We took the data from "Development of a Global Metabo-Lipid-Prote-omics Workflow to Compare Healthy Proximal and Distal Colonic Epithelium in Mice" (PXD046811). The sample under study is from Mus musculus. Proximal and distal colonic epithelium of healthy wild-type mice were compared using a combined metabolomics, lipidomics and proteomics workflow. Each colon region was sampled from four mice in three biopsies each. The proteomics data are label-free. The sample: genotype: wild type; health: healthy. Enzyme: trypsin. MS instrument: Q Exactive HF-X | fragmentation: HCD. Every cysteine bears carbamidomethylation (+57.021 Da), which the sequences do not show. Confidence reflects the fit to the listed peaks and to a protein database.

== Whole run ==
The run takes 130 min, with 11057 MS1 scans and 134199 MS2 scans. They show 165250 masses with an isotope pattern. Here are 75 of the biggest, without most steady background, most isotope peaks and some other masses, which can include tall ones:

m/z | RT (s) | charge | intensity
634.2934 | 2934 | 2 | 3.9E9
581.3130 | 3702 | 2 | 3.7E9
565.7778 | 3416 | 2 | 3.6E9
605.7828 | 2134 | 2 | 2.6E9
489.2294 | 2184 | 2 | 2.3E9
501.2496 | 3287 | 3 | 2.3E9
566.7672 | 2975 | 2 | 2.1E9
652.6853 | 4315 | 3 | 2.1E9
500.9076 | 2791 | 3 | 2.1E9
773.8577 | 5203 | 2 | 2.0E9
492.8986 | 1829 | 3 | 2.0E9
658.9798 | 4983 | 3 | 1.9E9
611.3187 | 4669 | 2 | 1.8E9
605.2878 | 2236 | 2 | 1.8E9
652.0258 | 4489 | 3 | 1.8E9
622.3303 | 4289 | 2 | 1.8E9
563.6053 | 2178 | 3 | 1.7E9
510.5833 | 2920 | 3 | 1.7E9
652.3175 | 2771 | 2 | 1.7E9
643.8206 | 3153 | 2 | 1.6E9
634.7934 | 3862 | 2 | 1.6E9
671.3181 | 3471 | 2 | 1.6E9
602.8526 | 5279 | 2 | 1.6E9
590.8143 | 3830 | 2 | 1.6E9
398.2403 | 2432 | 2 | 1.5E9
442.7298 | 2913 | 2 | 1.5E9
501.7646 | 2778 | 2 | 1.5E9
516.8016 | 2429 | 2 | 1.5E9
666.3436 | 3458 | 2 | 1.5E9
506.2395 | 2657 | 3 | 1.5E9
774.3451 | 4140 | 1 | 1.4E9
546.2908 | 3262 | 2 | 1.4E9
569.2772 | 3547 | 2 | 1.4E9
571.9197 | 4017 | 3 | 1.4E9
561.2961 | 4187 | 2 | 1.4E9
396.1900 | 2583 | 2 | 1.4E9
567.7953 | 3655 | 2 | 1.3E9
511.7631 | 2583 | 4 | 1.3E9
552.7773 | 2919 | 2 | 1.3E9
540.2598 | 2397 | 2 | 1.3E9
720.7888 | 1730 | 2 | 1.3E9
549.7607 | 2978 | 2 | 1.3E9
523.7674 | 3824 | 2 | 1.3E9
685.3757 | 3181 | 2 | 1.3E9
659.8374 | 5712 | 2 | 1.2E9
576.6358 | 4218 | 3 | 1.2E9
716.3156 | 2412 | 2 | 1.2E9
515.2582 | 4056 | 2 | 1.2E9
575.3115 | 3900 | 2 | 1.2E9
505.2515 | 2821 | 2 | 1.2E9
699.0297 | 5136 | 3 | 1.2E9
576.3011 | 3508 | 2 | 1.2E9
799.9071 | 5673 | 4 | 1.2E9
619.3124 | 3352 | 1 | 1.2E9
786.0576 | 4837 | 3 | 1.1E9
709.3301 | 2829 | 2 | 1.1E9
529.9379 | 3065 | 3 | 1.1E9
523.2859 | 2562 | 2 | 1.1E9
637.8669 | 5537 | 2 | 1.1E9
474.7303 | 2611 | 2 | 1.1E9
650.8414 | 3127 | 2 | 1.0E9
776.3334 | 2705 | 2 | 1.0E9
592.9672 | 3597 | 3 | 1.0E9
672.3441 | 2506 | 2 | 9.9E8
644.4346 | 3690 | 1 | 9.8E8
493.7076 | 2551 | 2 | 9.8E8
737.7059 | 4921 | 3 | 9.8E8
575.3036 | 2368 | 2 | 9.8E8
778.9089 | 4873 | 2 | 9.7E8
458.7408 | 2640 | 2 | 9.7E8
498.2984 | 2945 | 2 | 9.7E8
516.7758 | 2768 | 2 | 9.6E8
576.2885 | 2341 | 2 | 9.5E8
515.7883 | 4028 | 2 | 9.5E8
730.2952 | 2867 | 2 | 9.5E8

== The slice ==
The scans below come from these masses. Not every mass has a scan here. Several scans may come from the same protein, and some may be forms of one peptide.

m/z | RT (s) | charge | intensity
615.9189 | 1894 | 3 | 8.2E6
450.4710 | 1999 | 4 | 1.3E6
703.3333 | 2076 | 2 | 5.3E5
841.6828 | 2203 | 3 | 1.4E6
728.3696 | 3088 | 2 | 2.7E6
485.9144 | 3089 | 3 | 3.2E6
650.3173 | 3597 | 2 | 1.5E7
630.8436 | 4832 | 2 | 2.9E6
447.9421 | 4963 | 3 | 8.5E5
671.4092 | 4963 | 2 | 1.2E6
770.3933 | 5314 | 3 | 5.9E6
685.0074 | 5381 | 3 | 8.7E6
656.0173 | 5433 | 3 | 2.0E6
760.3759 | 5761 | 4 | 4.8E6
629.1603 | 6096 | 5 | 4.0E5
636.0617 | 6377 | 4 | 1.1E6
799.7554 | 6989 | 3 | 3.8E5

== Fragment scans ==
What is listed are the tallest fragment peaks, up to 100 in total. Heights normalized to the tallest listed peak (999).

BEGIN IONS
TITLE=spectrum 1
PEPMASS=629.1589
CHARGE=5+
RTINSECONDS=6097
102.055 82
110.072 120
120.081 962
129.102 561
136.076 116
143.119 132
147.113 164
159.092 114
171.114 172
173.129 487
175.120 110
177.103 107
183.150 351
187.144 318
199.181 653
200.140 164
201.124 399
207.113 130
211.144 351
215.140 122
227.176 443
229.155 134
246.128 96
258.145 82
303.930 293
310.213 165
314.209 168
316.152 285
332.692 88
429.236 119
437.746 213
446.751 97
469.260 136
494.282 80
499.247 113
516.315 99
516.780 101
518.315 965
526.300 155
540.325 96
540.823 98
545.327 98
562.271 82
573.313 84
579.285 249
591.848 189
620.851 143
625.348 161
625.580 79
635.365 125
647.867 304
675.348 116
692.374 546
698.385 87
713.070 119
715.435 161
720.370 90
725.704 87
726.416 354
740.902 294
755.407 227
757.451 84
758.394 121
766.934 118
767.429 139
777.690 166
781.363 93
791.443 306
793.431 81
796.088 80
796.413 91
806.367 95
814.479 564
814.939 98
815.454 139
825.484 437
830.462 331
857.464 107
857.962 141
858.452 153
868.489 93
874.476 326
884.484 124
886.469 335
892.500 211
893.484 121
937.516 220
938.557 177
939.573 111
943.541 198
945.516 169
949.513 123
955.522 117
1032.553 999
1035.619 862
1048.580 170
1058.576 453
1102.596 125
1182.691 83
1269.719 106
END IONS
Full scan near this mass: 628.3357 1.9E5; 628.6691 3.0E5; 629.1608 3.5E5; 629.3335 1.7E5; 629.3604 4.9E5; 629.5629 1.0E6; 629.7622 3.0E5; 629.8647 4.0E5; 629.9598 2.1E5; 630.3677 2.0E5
Assigned peaks: y1+ +K (147.113); y4+ +HLE (526.300); y6+ +TV (726.416); y7+ +V (825.484); y8+ +L (938.557); y9+ +P (1035.619); y9++ (518.315); y10+ +F (1182.691); y10++ (591.848); y11+ +S (1269.719); y11++ (635.365); y16++ (884.484); y20+++ (713.070); b5+ (579.285); b6+ +I (692.374); b7+ +V (791.443); b8+ +T (892.500); b8++ (446.751); b21++ (1102.596); y1-H2O+ (129.102); y2-H2O+ (258.145); b5-NH3+ (562.271); b6-NH3+ (675.348); b8-H2O+ (874.476); b8-H2O++ (437.746); b9-H2O++ (494.282); int(PLV) (310.213); int(IVT) (314.209); Imm-E (102.055); Imm-H (110.072); Imm-F (120.081)
Best match: QLHEAIVTLGLAKPSSNISFPLVTVHLEK
Estimated confidence: 0.99
Protein: Leucine-rich PPR motif-containing protein, mitochondrial (Lrpprc, Q6PB66)
Probably mixed in: SLDLDGIIADVK [z=2] - b2+ (201.124); b3+ (316.152); b4+ (429.236); y5+ (545.327); y7+ (715.435); y8+ (830.462); y10+ (1058.576)

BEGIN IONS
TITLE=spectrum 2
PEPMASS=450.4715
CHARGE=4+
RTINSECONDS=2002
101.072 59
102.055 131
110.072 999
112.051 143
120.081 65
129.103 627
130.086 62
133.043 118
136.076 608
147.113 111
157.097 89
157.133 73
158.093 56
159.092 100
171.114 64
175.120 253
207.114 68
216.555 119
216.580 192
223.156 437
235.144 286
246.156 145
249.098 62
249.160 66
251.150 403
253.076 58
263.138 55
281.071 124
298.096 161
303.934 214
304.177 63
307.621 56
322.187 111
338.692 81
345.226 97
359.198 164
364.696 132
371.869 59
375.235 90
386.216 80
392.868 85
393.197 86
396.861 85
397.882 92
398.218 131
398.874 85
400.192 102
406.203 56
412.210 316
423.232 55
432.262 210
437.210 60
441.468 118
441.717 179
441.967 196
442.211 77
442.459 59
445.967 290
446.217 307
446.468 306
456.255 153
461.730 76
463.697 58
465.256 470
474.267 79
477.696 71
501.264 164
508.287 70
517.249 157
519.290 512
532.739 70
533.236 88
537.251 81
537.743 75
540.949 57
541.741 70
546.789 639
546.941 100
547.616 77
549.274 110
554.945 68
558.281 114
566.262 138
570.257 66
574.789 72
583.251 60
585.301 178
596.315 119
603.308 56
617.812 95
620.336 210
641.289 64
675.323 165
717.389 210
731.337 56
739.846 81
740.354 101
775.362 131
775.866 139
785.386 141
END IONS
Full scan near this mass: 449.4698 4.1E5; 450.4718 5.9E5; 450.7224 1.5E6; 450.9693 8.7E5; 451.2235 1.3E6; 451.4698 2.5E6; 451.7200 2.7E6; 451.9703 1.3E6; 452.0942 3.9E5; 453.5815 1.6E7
Assigned peaks: y1+ +R (175.120); y3+ +SL (375.235); y4+ +G (432.262); y5+ +S (519.290); y6+ +T (620.336); y7+ +P (717.389); y7++ (359.198); y13+++ (501.264); y14+++ +H (546.941); b2+ +CH (298.096); b4++ +CR (307.621); b7++ +PGW (477.696); b8++ +K (541.741); y1-NH3+ (158.093); y6-NH3+ (603.308); b8-H2O++ (532.739); b8-NH3++ (533.236); a1+ (133.043); p-H2O++++ (445.967); p-NH3++++ (446.217); Imm-H (110.072); Imm-W (159.092); p-NH3++++ iso1 (446.468)
Best match: CHCRPGWKPTSGSLR
Estimated confidence: 0.99
Protein: Adhesion G protein-coupled receptor E5 (Adgre5, Q9Z0M6)

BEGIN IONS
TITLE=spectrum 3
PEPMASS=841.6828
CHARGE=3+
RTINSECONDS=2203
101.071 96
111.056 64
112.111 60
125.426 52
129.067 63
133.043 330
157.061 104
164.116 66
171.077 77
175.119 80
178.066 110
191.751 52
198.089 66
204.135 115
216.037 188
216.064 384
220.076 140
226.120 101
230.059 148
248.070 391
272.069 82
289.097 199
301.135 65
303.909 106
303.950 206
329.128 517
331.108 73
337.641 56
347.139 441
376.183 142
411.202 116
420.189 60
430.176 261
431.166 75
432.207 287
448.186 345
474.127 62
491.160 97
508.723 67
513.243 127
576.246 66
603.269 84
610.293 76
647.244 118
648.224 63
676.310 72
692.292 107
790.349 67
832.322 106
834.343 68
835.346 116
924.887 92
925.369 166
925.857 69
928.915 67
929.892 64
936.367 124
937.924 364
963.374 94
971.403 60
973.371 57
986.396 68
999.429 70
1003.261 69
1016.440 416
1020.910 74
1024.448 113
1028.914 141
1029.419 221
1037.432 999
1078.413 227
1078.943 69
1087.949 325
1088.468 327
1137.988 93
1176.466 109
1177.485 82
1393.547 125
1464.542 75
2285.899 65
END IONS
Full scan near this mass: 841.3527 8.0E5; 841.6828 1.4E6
Assigned peaks: y2+ +GK (204.135); y4+ +GD (376.183); y5+ +H (513.243); y6+ +Y (676.310); y7+ +N (790.349); y9+ +PE (1016.440); y9++ (508.723); y10+ +C (1176.466); y12+ +CQ (1464.542); y14++ +AQ (832.322); y16++ +GQ (924.887); y18++ +PQ (1037.432); y19++ +T (1087.949); b2+ +CS (248.070); b3+ +V (347.139); b4+ +T (448.186); y9-NH3+ (999.429); y18-NH3++ (1028.914); y19-H2O++ (1078.943); b2-H2O+ (230.059); b3-H2O+ (329.128); b4-H2O+ (430.176); a1+ (133.043); a2+ (220.076); a4+ (420.189); p-NH3+++ (835.346); int(PQ) (226.120); int(QC) (289.097); int(PQGQ) (411.202); int(PQGQAQ) (610.293); Imm-Q (101.071); y18-NH3++ iso1 (1029.419)
Best match: CSVTPQGQAQCQCPENYHGDGK picked at isotope +2
Estimated confidence: 0.99
Protein: Stabilin-1 (Stab1, Q8R4Y4)

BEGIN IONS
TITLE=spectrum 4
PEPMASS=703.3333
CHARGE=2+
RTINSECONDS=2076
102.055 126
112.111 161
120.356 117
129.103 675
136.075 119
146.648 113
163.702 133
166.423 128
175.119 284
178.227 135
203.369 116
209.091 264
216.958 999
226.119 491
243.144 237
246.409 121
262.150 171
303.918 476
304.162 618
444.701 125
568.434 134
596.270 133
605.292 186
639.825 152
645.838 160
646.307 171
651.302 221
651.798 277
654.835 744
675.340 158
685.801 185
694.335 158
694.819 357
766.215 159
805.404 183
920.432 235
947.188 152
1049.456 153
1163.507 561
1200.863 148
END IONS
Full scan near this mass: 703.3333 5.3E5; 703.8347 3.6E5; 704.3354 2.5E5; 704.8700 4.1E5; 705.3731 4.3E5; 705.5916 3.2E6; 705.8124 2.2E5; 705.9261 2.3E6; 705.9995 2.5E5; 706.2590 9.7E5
Assigned peaks: y1+ +R (175.119); y2+ +E (304.162); y5+ +SVD (605.292); y7+ +SL (805.404); y8+ +D (920.432); y9+ +E (1049.456); y10+ +N (1163.507); y11++ +K (646.307); b2+ +NK (243.144); b8++ (444.701); b2-NH3+ (226.119); p-H2O++ (694.335); p-NH3++ (694.819); Imm-E (102.055)
Best match: NKNEDSLSVDER
Estimated confidence: 0.99
Protein: Complement component C6 (C6, E9Q6D8)

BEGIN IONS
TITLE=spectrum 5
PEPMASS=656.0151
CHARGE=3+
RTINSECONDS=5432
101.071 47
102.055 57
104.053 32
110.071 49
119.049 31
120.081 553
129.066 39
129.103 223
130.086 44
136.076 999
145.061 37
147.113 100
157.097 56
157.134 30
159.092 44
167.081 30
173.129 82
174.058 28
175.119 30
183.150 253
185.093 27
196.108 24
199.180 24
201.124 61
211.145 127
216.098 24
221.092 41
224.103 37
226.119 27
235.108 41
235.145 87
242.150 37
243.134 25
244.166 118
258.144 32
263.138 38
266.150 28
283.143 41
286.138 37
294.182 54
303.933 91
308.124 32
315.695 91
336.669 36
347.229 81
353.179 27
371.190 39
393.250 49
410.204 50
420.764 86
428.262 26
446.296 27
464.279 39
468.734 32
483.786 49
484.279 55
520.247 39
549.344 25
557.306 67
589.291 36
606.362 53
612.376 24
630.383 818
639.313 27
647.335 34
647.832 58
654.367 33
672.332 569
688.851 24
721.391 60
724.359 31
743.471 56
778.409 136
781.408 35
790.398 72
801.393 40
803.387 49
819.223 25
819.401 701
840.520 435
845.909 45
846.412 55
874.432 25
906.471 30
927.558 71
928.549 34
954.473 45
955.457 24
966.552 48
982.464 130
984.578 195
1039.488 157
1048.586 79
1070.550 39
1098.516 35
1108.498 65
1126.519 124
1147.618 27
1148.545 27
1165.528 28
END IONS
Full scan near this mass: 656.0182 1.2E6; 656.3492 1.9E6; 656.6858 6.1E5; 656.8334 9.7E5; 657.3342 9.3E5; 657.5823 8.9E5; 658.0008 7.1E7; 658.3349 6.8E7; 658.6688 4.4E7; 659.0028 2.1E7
Assigned peaks: y1+ +K (147.113); y3+ +SL (347.229); y4+ +V (446.296); y6+ +PS (630.383); y6++ (315.695); y7+ +I (743.471); y8+ +P (840.520); y8++ (420.764); y9+ +S (927.558); y9++ (464.279); y10+ +G (984.578); b4+ (428.262); b5+ +E (557.306); b6+ +D (672.332); b6++ (336.669); b7+ +F (819.401); b7++ (410.204); b8+ +Y (982.464); b9+ +G (1039.488); b9++ (520.247); b10+ +S (1126.519); y1-H2O+ (129.103); y1-NH3+ (130.086); y6-H2O+ (612.376); y10-H2O++ (483.786); y10-NH3++ (484.279); b7-H2O+ (801.393); b10-H2O+ (1108.498); a8+ (954.473); int(GS) (145.061); int(SP-CO) (157.097); int(SP-H2O) (167.081); int(SL-CO) (173.129); int(PI-CO) (183.150); int(SP) (185.093); int(SL) (201.124); int(PI) (211.145); int(YG) (221.092); int(LE) (243.134); int(YGS) (308.124); int(PSVS) (371.190); Imm-E (102.055); Imm-F (120.081); Imm-Y (136.076)
Best match: RASLEDFYGSPIPSVSLK
Estimated confidence: 0.99
Protein: Adhesion G protein-coupled receptor E5 (Adgre5, Q9Z0M6)

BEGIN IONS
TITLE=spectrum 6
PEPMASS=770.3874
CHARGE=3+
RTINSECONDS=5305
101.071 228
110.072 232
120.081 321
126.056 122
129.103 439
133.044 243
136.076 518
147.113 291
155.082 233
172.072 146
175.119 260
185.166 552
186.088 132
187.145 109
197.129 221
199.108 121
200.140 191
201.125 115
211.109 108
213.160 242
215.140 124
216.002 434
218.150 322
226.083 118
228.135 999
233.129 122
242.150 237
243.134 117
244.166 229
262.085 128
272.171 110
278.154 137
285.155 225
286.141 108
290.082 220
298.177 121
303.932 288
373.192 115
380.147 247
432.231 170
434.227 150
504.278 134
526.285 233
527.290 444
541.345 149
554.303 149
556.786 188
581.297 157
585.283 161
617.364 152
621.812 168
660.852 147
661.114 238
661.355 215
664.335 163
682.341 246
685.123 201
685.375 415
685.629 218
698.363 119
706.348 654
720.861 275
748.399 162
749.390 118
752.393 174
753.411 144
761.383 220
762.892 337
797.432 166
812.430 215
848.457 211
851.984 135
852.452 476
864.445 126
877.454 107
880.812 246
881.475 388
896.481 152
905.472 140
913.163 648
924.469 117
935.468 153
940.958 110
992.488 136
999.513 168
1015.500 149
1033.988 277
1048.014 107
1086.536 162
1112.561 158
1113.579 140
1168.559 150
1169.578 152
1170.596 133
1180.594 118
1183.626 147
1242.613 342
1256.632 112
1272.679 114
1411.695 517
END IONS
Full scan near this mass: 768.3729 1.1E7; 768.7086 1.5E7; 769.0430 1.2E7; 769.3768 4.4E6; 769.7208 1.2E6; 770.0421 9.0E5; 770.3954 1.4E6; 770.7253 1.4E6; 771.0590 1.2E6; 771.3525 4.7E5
Assigned peaks: y1+ +K (147.113); y2+ +A (218.150); y4+ +SE (434.227); y5+ +F (581.297); y6+ +T (682.341); y8+ +GL (852.452); y9+ +Y (1015.500); y10+ +P (1112.561); y10++ (556.786); y11+ +G (1169.578); y12+ +S (1256.632); b7+ (753.411); b8+ +Q (881.475); y1-H2O+ (129.103); y2-H2O+ (200.140); y2-NH3+ (201.125); y6-H2O+ (664.335); y14-NH3+ (1411.695); y14-NH3++ (706.348); b8-NH3+ (864.445); b8-H2O++ (432.231); b9-NH3+ (935.468); b12-NH3+ (1180.594); b14-NH3++ (720.861); a1+ (101.071); int(AGV) (228.135); Imm-H (110.072); Imm-F (120.081); Imm-Y (136.076)
Best match: QAGVFHIQATSGPYGLTFSEAK
Estimated confidence: 0.90
Protein: Stabilin-1 (Stab1, Q8R4Y4)

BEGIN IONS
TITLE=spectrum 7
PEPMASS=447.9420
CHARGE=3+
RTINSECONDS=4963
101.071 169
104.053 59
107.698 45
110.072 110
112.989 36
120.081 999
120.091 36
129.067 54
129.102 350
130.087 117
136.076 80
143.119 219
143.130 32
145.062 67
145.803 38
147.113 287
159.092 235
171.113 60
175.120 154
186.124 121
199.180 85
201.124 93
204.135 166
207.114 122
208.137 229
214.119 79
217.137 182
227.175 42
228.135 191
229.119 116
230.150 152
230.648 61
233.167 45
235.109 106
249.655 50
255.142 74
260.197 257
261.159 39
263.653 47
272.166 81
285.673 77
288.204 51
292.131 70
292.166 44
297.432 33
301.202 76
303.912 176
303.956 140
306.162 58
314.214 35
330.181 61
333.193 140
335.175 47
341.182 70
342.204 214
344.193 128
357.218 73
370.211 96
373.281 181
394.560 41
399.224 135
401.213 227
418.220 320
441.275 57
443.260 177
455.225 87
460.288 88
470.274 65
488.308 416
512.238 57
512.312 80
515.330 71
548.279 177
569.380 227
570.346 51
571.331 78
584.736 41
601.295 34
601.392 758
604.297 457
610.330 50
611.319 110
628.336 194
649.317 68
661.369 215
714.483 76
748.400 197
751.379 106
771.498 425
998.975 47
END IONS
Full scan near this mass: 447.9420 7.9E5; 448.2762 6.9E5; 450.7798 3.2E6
Assigned peaks: y1+ +K (147.113); y2+ +L (260.197); y3+ +I (373.281); y4+ +D (488.308); y5+ +I (601.392); y5++ (301.202); y6+ +I (714.483); y7+ +G (771.498); b2+ +TK (230.150); b3+ +N (344.193); b4+ +V (443.260); b6+ +QG (628.336); y1-H2O+ (129.102); y1-NH3+ (130.087); y8-H2O++ (441.275); b6-H2O+ (610.330); b6-NH3+ (611.319); b6-NH3++ (306.162); int(IID) (342.204); int(GIID) (399.224); int(KNVQ) (470.274); Imm-Q (101.071)
Best match: TKNVQGIIDILK
Estimated confidence: 0.99
Protein: Leucine-rich PPR motif-containing protein, mitochondrial (Lrpprc, Q6PB66)

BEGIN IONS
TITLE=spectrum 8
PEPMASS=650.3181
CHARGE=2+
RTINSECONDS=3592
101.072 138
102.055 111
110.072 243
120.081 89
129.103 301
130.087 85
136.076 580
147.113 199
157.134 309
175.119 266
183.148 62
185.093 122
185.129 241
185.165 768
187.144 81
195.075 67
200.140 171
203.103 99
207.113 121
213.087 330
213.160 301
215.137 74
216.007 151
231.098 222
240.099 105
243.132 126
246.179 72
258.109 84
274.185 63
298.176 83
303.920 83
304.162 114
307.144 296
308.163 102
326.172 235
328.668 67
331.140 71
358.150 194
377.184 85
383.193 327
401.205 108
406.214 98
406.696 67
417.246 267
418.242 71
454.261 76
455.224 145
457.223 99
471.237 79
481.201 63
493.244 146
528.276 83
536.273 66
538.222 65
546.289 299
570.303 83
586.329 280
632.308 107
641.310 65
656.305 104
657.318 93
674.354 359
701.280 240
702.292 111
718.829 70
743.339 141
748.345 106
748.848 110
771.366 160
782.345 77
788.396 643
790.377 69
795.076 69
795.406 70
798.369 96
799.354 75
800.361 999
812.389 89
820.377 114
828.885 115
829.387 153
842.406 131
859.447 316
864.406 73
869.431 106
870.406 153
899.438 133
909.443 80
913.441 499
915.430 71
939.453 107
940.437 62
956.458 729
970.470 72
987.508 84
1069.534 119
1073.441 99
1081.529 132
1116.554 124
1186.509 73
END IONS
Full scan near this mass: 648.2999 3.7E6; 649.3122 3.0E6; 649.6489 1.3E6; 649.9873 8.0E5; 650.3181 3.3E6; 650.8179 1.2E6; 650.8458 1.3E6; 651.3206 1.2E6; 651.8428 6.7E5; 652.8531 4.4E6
Assigned peaks: y1+ +K (147.113); y2+ +C (307.144); y3+ +V (406.214); y4+ +S (493.244); y5+ +Y (656.305); y6+ +S (743.339); y7+ +G (800.361); y8+ +V (899.438); y9+ +G (956.458); y10+ +I (1069.534); b2+ +ET (231.098); b4+ +IG (401.205); y1-H2O+ (129.103); y1-NH3+ (130.087); y7-H2O+ (782.345); b2-H2O+ (213.087); b3-H2O+ (326.172); b4-H2O+ (383.193); a1+ (102.055); a2+ (203.103); p-H2O++ (641.310); Imm-Y (136.076)
Best match: ETIGVGSYSVCK
Estimated confidence: 0.99
Protein: Ribosomal protein S6 kinase alpha-1 (Rps6ka1, P18653)

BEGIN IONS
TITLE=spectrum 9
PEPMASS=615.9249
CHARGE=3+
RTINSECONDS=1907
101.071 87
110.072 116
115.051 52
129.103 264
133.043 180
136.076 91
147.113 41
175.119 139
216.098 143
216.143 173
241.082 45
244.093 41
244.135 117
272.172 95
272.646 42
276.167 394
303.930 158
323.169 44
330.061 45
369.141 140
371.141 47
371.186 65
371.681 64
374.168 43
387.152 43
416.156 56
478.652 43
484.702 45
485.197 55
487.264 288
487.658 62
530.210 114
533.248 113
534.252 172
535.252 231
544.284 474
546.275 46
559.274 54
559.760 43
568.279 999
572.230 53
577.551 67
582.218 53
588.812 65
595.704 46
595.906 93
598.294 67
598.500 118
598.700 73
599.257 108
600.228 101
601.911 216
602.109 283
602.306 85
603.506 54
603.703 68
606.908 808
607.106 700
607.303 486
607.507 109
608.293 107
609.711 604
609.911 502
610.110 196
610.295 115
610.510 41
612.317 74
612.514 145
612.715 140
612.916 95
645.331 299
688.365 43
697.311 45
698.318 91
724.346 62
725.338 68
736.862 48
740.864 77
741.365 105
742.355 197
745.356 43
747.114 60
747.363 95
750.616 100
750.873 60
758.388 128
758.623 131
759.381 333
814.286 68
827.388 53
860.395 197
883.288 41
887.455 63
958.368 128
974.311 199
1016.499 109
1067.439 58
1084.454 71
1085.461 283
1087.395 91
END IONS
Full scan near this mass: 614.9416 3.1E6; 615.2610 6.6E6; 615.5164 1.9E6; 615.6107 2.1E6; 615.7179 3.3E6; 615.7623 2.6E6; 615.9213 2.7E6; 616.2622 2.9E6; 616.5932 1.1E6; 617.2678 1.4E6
Assigned peaks: y1+ +R (175.119); y2+ +T (276.167); y4+ +PN (487.264); y4++ (244.135); y5+ +G (544.284); y5++ (272.646); y6+ +T (645.331); y6++ (323.169); y7+ +N (759.381); b2+ +GG (115.051); b8+ (814.286); b9+ +C (974.311); b9++ (487.658); b10+ +L (1087.395); y7-H2O+ (741.365); y7-NH3+ (742.355); y7-H2O++ (371.186); y7-NH3++ (371.681); b9-H2O++ (478.652); Imm-H (110.072); Imm-C(cam) (133.043)
Best match: GGCSEHADCLNTGPNTR
Estimated confidence: 0.99
Protein: Stabilin-1 (Stab1, Q8R4Y4)

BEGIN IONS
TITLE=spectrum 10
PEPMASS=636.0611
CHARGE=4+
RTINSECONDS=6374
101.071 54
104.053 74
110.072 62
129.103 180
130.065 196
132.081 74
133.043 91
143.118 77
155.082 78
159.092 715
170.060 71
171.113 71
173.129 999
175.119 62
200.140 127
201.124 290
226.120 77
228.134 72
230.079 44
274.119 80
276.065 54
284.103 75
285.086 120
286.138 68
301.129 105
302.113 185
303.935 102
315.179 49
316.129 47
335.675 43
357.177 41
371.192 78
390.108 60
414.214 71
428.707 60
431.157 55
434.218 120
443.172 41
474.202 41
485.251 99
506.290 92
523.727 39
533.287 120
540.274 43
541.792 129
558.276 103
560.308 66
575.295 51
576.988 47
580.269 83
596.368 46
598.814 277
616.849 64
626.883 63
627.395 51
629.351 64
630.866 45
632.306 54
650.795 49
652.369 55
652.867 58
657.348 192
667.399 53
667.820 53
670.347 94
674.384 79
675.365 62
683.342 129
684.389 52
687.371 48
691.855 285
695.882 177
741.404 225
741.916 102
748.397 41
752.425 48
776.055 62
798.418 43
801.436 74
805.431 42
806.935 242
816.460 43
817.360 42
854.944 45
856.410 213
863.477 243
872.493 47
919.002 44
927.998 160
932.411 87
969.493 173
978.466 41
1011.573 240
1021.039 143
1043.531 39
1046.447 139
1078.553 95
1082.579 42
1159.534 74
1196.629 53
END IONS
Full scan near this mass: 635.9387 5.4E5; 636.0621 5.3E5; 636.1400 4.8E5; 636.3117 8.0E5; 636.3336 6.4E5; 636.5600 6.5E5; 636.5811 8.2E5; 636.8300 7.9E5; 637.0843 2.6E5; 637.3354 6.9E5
Assigned peaks: y1+ +R (175.119); y3+ +VC (434.218); y4+ +V (533.287); y5+ +H (670.347); y5++ (335.675); y6++ +A (371.192); y7+ +D (856.410); y7++ (428.707); y7+++ (286.138); y8+ +L (969.493); y8++ (485.251); y9+ +L (1082.579); y9++ (541.792); y10+ +N (1196.629); y10++ (598.814); y11++ +W (691.855); y12++ +L (748.397); b5+ (558.276); b6+ +V (657.348); b8+ +CD (932.411); b9+ +N (1046.447); b9++ (523.727); b10+ +L (1159.534); b10++ (580.269); y11-NH3++ (683.342); b5-H2O+ (540.274); a6+ (629.351); int(CDN) (390.108); int(NLW) (414.214); Imm-H (110.072); Imm-C(cam) (133.043); Imm-W (159.092)
Best match: GRWGTVCDNLWNLLDAHVVCR
Estimated confidence: 0.99
Protein: Galectin-3-binding protein (Lgals3bp, Q07797)

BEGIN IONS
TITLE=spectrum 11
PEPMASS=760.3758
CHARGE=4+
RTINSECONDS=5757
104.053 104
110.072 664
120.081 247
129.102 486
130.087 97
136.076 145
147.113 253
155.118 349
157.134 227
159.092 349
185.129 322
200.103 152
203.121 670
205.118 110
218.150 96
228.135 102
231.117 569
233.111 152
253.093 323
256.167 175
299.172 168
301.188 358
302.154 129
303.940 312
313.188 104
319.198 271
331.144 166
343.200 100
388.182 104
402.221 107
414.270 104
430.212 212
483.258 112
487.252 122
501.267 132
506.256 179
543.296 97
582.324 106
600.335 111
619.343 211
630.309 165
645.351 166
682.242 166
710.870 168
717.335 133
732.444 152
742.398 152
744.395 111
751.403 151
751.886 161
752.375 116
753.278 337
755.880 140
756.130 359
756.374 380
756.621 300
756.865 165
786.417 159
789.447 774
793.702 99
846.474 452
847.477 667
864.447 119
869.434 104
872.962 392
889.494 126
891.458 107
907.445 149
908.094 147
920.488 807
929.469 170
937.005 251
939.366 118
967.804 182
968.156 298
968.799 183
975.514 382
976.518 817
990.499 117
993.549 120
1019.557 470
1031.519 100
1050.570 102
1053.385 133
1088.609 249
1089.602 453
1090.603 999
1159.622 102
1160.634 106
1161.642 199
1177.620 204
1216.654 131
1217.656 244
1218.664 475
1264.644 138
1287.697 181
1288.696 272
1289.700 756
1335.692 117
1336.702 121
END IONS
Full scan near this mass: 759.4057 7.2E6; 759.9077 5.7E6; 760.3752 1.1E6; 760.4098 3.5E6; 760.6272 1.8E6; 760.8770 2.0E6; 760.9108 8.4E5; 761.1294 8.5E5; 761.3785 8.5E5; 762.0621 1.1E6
Assigned peaks: y1+ +K (147.113); y2+ +A (218.150); y3+ +T (319.198); y9+ (889.494); y14++ (744.395); y16++ +QE (872.962); y17++ +K (937.005); y18++ +L (993.549); y19++ +N (1050.570); y21+++ +AW (786.417); y24+++ +AED (891.458); y25+++ +N (929.469); y26+++ +D (967.804); b2+ +HD (253.093); b6+ (682.242); b7+ +A (753.278); b8+ +W (939.366); b18+++ (717.335); b21+++ +ASA (793.702); b24+++ +ILD (907.445); y1-H2O+ (129.102); y1-NH3+ (130.087); y3-H2O+ (301.188); y16-NH3++ (864.447); p-H2O++++ (755.880); p-NH3++++ (756.130); int(ASAI) (343.200); Imm-H (110.072); Imm-W (159.092); p-NH3++++ iso1 (756.374); p-NH3++++ iso2 (756.621); p-NH3++++ iso3 (756.865)
Best match: HDNAEDAWNLKQEVDRLDASAILDTAK
Estimated confidence: 0.99
Protein: Leucine-rich PPR motif-containing protein, mitochondrial (Lrpprc, Q6PB66)
Probably mixed in: VMAGALEGDLFIGPK [z=2] - b2+ (231.117); b3+ (302.154); y4+ (414.270); b5+ (430.212); b6+ (543.296); y7+ (789.447); y8+ (846.474); y9+ (975.514); y12+ (1216.654); y13+ (1287.697)

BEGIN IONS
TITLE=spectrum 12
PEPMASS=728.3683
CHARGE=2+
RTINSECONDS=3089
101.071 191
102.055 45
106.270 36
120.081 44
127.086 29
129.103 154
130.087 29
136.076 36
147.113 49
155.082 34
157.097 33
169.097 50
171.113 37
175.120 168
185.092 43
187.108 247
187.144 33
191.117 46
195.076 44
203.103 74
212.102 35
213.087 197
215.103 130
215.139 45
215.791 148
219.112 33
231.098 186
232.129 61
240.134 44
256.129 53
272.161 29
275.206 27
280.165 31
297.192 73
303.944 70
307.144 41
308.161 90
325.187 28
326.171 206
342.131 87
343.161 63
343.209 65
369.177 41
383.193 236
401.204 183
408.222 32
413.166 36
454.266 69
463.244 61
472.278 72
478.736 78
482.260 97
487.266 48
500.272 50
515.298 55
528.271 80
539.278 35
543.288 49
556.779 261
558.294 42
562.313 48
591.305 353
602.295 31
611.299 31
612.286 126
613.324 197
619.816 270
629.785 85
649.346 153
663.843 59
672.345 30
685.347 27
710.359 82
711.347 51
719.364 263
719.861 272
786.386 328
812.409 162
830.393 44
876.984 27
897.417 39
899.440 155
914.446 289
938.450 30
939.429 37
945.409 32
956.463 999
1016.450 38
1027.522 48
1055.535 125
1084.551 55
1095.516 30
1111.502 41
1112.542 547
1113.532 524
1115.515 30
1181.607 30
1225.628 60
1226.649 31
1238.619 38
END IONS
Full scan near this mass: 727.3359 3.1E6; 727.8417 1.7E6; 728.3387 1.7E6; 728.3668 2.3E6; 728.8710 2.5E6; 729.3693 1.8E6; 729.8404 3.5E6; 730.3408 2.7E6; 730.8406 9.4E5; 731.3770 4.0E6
Against scan 8, the neutral mass is about 156.10 Da heavier. Shared peaks include that scan's b2+ and b4+. Moved by the same mass: that scan's y2+ to 463.244 (y3+ here), y3+ to 562.313 (y4+ here), y4+ to 649.346 (y5+ here), y5+ to 812.409 (y6+ here), y6+ to 899.440 (y7+ here).
Assigned peaks: y1+ +R (175.120); y3+ +CK (463.244); y4+ +V (562.313); y5+ +S (649.346); y6+ +Y (812.409); y7+ +S (899.440); y8+ +G (956.463); y8++ (478.736); y9+ +V (1055.535); y9++ (528.271); y10+ +G (1112.542); y10++ (556.779); y11+ +I (1225.628); y11++ (613.324); y12++ +T (663.843); b2+ +ET (231.098); b4+ +IG (401.204); b5+ +V (500.272); y8-H2O+ (938.450); y8-NH3+ (939.429); y10-NH3+ (1095.516); b2-H2O+ (213.087); b3-H2O+ (326.171); b4-H2O+ (383.193); b5-H2O+ (482.260); b6-H2O+ (539.278); a1+ (102.055); a2+ (203.103); a5+ (472.278); p-H2O++ (719.364); p-NH3++ (719.861); int(GV-CO) (129.103); int(GV) (157.097); int(SV-H2O) (169.097); int(IG) (171.113); int(SV) (187.108); int(TI-CO) (187.144); int(TI) (215.139); int(TIG) (272.161); Imm-Y (136.076)
Best match: ETIGVGSYSVCKR
Estimated confidence: 0.99
Protein: Ribosomal protein S6 kinase alpha-1 (Rps6ka1, P18653)
Probably mixed in: AFGPGLQGGNAGSPAR [z=2] - b2+ (219.112); y3+ (343.209); y5+ (487.266); y7+ (672.345); y9+ (786.386); y10+ (914.446); y11+ (1027.522); y12+ (1084.551); y13+ (1181.607); y14+ (1238.619)

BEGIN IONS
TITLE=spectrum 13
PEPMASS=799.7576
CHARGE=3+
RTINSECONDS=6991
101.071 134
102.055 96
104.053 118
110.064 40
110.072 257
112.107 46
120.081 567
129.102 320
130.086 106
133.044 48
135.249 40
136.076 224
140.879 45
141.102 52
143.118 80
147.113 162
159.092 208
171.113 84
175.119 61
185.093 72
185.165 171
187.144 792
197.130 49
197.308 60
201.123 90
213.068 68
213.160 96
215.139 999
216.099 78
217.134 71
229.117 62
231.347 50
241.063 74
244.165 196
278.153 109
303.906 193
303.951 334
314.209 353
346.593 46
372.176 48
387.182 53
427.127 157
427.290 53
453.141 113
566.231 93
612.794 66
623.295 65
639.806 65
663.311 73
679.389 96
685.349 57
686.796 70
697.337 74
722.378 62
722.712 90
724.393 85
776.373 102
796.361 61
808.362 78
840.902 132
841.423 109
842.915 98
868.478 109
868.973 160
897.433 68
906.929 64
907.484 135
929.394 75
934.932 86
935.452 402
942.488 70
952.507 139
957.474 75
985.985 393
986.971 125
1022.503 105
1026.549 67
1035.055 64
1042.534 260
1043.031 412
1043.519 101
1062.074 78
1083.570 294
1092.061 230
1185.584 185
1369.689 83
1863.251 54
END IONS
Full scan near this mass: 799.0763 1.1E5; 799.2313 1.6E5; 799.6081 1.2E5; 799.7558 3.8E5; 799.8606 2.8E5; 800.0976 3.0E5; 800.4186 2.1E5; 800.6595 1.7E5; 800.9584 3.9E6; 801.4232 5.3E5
Assigned peaks: y1+ +K (147.113); y5+ (679.389); y7+ +EV (907.484); y9+ +YD (1185.584); y11+ +AL (1369.689); y11++ (685.349); y13++ +WE (842.915); y15++ +GQ (935.452); y16++ +T (985.985); y17++ +L (1042.534); y18++ +V (1092.061); b2+ +TL (215.139); b3+ +V (314.209); b4+ +L (427.290); y1-H2O+ (129.102); y1-NH3+ (130.086); y3-NH3++ (217.134); b2-H2O+ (197.130); a2+ (187.144); int(LV-CO) (185.165); int(VT) (201.123); int(LV) (213.160); int(EV) (229.117); Imm-Q (101.071); Imm-E (102.055); Imm-F (120.081); Imm-Y (136.076); Imm-W (159.092); y17++ iso1 (1043.031)
Best match: TLVLTGQWEALYDEVTQFRK
Estimated confidence: 0.99
Protein: Deoxyribose-phosphate aldolase (Dera, Q91YP3)

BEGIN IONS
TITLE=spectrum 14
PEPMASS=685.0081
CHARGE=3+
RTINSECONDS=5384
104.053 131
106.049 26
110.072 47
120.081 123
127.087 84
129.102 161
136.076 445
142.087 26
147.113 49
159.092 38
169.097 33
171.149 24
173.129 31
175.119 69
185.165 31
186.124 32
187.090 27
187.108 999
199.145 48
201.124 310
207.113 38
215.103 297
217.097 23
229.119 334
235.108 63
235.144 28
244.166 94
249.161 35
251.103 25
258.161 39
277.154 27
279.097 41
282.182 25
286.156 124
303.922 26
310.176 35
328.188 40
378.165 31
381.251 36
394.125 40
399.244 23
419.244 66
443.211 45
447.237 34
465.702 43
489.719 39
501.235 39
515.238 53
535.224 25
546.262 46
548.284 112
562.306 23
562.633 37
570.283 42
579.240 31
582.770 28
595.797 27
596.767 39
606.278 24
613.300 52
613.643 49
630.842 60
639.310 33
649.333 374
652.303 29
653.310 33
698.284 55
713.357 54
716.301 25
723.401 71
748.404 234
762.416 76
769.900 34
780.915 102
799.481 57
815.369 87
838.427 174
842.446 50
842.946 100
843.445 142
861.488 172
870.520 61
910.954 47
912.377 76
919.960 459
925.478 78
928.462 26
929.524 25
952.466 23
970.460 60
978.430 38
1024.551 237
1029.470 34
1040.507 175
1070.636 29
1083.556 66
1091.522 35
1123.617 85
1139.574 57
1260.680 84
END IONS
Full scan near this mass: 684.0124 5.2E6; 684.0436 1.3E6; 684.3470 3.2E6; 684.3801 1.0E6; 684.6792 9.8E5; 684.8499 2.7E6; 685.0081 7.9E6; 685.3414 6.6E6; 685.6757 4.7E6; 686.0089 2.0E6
Assigned peaks: y1+ +R (175.119); y3+ +LM (419.244); y4+ +E (548.284); y5+ +T (649.333); y6+ +V (748.404); y7+ +L (861.488); y8+ +Y (1024.551); y9+ +V (1123.617); y10+ +H (1260.680); y10++ (630.842); y12++ +GK (723.401); y13++ +D (780.915); y14++ +D (838.427); y15++ +Y (919.960); y15+++ (613.643); b2+ +DV (215.103); b3+ +Y (378.165); b8++ (465.702); b9+ +V (1029.470); b9++ (515.238); b10++ +Y (596.767); b11++ +L (653.310); y15-H2O++ (910.954); a2+ (187.108); int(VT-CO) (173.129); int(GK) (186.124); int(VT) (201.124); int(YL-CO) (249.161); int(YD-CO) (251.103); int(YL) (277.154); int(YD) (279.097); int(YDD) (394.125); Imm-M (104.053); Imm-H (110.072); Imm-Y (136.076)
Best match: DVYDDGKHVYLVTELMR
Estimated confidence: 0.99
Protein: Ribosomal protein S6 kinase alpha-1 (Rps6ka1, P18653)

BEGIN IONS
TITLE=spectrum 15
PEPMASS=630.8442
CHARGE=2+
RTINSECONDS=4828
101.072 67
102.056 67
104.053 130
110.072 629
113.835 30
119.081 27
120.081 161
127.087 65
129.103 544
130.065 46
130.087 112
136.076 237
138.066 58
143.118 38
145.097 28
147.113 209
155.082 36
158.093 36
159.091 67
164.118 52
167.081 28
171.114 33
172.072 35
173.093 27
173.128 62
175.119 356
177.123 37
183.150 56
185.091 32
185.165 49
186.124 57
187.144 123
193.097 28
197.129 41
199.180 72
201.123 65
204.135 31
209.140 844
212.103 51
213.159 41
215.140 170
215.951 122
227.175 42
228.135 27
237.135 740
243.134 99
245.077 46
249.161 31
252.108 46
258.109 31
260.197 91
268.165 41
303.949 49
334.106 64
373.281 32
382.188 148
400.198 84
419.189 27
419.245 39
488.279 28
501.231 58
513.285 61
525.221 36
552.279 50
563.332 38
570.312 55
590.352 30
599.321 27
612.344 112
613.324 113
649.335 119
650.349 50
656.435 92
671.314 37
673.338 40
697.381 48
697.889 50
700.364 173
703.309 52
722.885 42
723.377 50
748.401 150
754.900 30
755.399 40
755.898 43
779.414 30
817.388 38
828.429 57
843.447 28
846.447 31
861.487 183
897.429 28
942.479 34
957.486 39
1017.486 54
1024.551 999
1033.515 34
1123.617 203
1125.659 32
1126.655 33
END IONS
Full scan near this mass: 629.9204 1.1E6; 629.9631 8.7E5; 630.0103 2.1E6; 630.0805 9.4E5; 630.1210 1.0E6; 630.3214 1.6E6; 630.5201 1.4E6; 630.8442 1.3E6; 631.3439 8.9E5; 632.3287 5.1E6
Relative to scan 14, this peptide measures about 792.33 Da lighter. Shared peaks include that scan's y1+, y3+, y5+, y6+, y7+, y8+ and y9+. Shifted by that mass: that scan's b9+ to 237.135 (b2+ here).
Assigned peaks: y1+ +R (175.119); y3+ +LM (419.245); y5+ +TE (649.335); y6+ +V (748.401); y7+ +L (861.487); y8+ +Y (1024.551); y9+ +V (1123.617); b2+ +HV (237.135); b3+ +Y (400.198); b4+ +L (513.285); y1-NH3+ (158.093); b3-H2O+ (382.188); a2+ (209.140); int(VT-CO) (173.128); int(LV-CO) (185.165); int(VT) (201.123); int(LV) (213.159); int(EL-CO) (215.140); int(EL) (243.134); Imm-E (102.056); Imm-M (104.053); Imm-H (110.072); Imm-Y (136.076)
Best match: HVYLVTELMR
Estimated confidence: 0.99
Protein: Ribosomal protein S6 kinase alpha-1 (Rps6ka1, P18653)

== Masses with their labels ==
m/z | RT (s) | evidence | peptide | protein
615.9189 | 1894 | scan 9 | GGCSEHADCLNTGPNTR | Stab1
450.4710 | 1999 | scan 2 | CHCRPGWKPTSGSLR | Adgre5
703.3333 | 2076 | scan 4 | NKNEDSLSVDER | C6
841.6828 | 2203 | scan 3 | CSVTPQGQAQCQCPENYHGDGK picked at isotope +2 | Stab1
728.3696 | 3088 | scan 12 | ETIGVGSYSVCKR | Rps6ka1
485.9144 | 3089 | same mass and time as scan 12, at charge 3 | ETIGVGSYSVCKR | Rps6ka1
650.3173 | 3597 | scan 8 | ETIGVGSYSVCK | Rps6ka1
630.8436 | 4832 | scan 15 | HVYLVTELMR | Rps6ka1
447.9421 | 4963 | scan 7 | TKNVQGIIDILK | Lrpprc
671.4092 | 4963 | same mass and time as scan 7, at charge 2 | TKNVQGIIDILK | Lrpprc
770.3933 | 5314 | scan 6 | QAGVFHIQATSGPYGLTFSEAK | Stab1
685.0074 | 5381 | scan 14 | DVYDDGKHVYLVTELMR | Rps6ka1
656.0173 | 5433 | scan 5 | RASLEDFYGSPIPSVSLK | Adgre5
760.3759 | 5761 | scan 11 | HDNAEDAWNLKQEVDRLDASAILDTAK | Lrpprc
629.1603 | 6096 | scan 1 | QLHEAIVTLGLAKPSSNISFPLVTVHLEK | Lrpprc
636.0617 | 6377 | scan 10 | GRWGTVCDNLWNLLDAHVVCR | Lgals3bp
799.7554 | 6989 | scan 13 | TLVLTGQWEALYDEVTQFRK | Dera

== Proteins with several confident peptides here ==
- Scans 1, 7 and 11: 3 peptides of Leucine-rich PPR motif-containing protein, mitochondrial (Lrpprc, Q6PB66). These scans cover residues 451-462, 723-749 and 806-834 of its 1392 residues.
- Scans 2 and 5: 2 peptides of Adhesion G protein-coupled receptor E5 (Adgre5, Q9Z0M6). These scans cover residues 240-254 and 423-440 of its 818 residues.
- Scans 3, 6 and 9: 3 peptides of Stabilin-1 (Stab1, Q8R4Y4). These scans cover residues 248-269, 2142-2158 and 2206-2227 of its 2571 residues.
- Scans 8, 12, 14 and 15: 4 peptides of Ribosomal protein S6 kinase alpha-1 (Rps6ka1, P18653). These scans cover residues 411-423 and 466-482 of its 724 residues.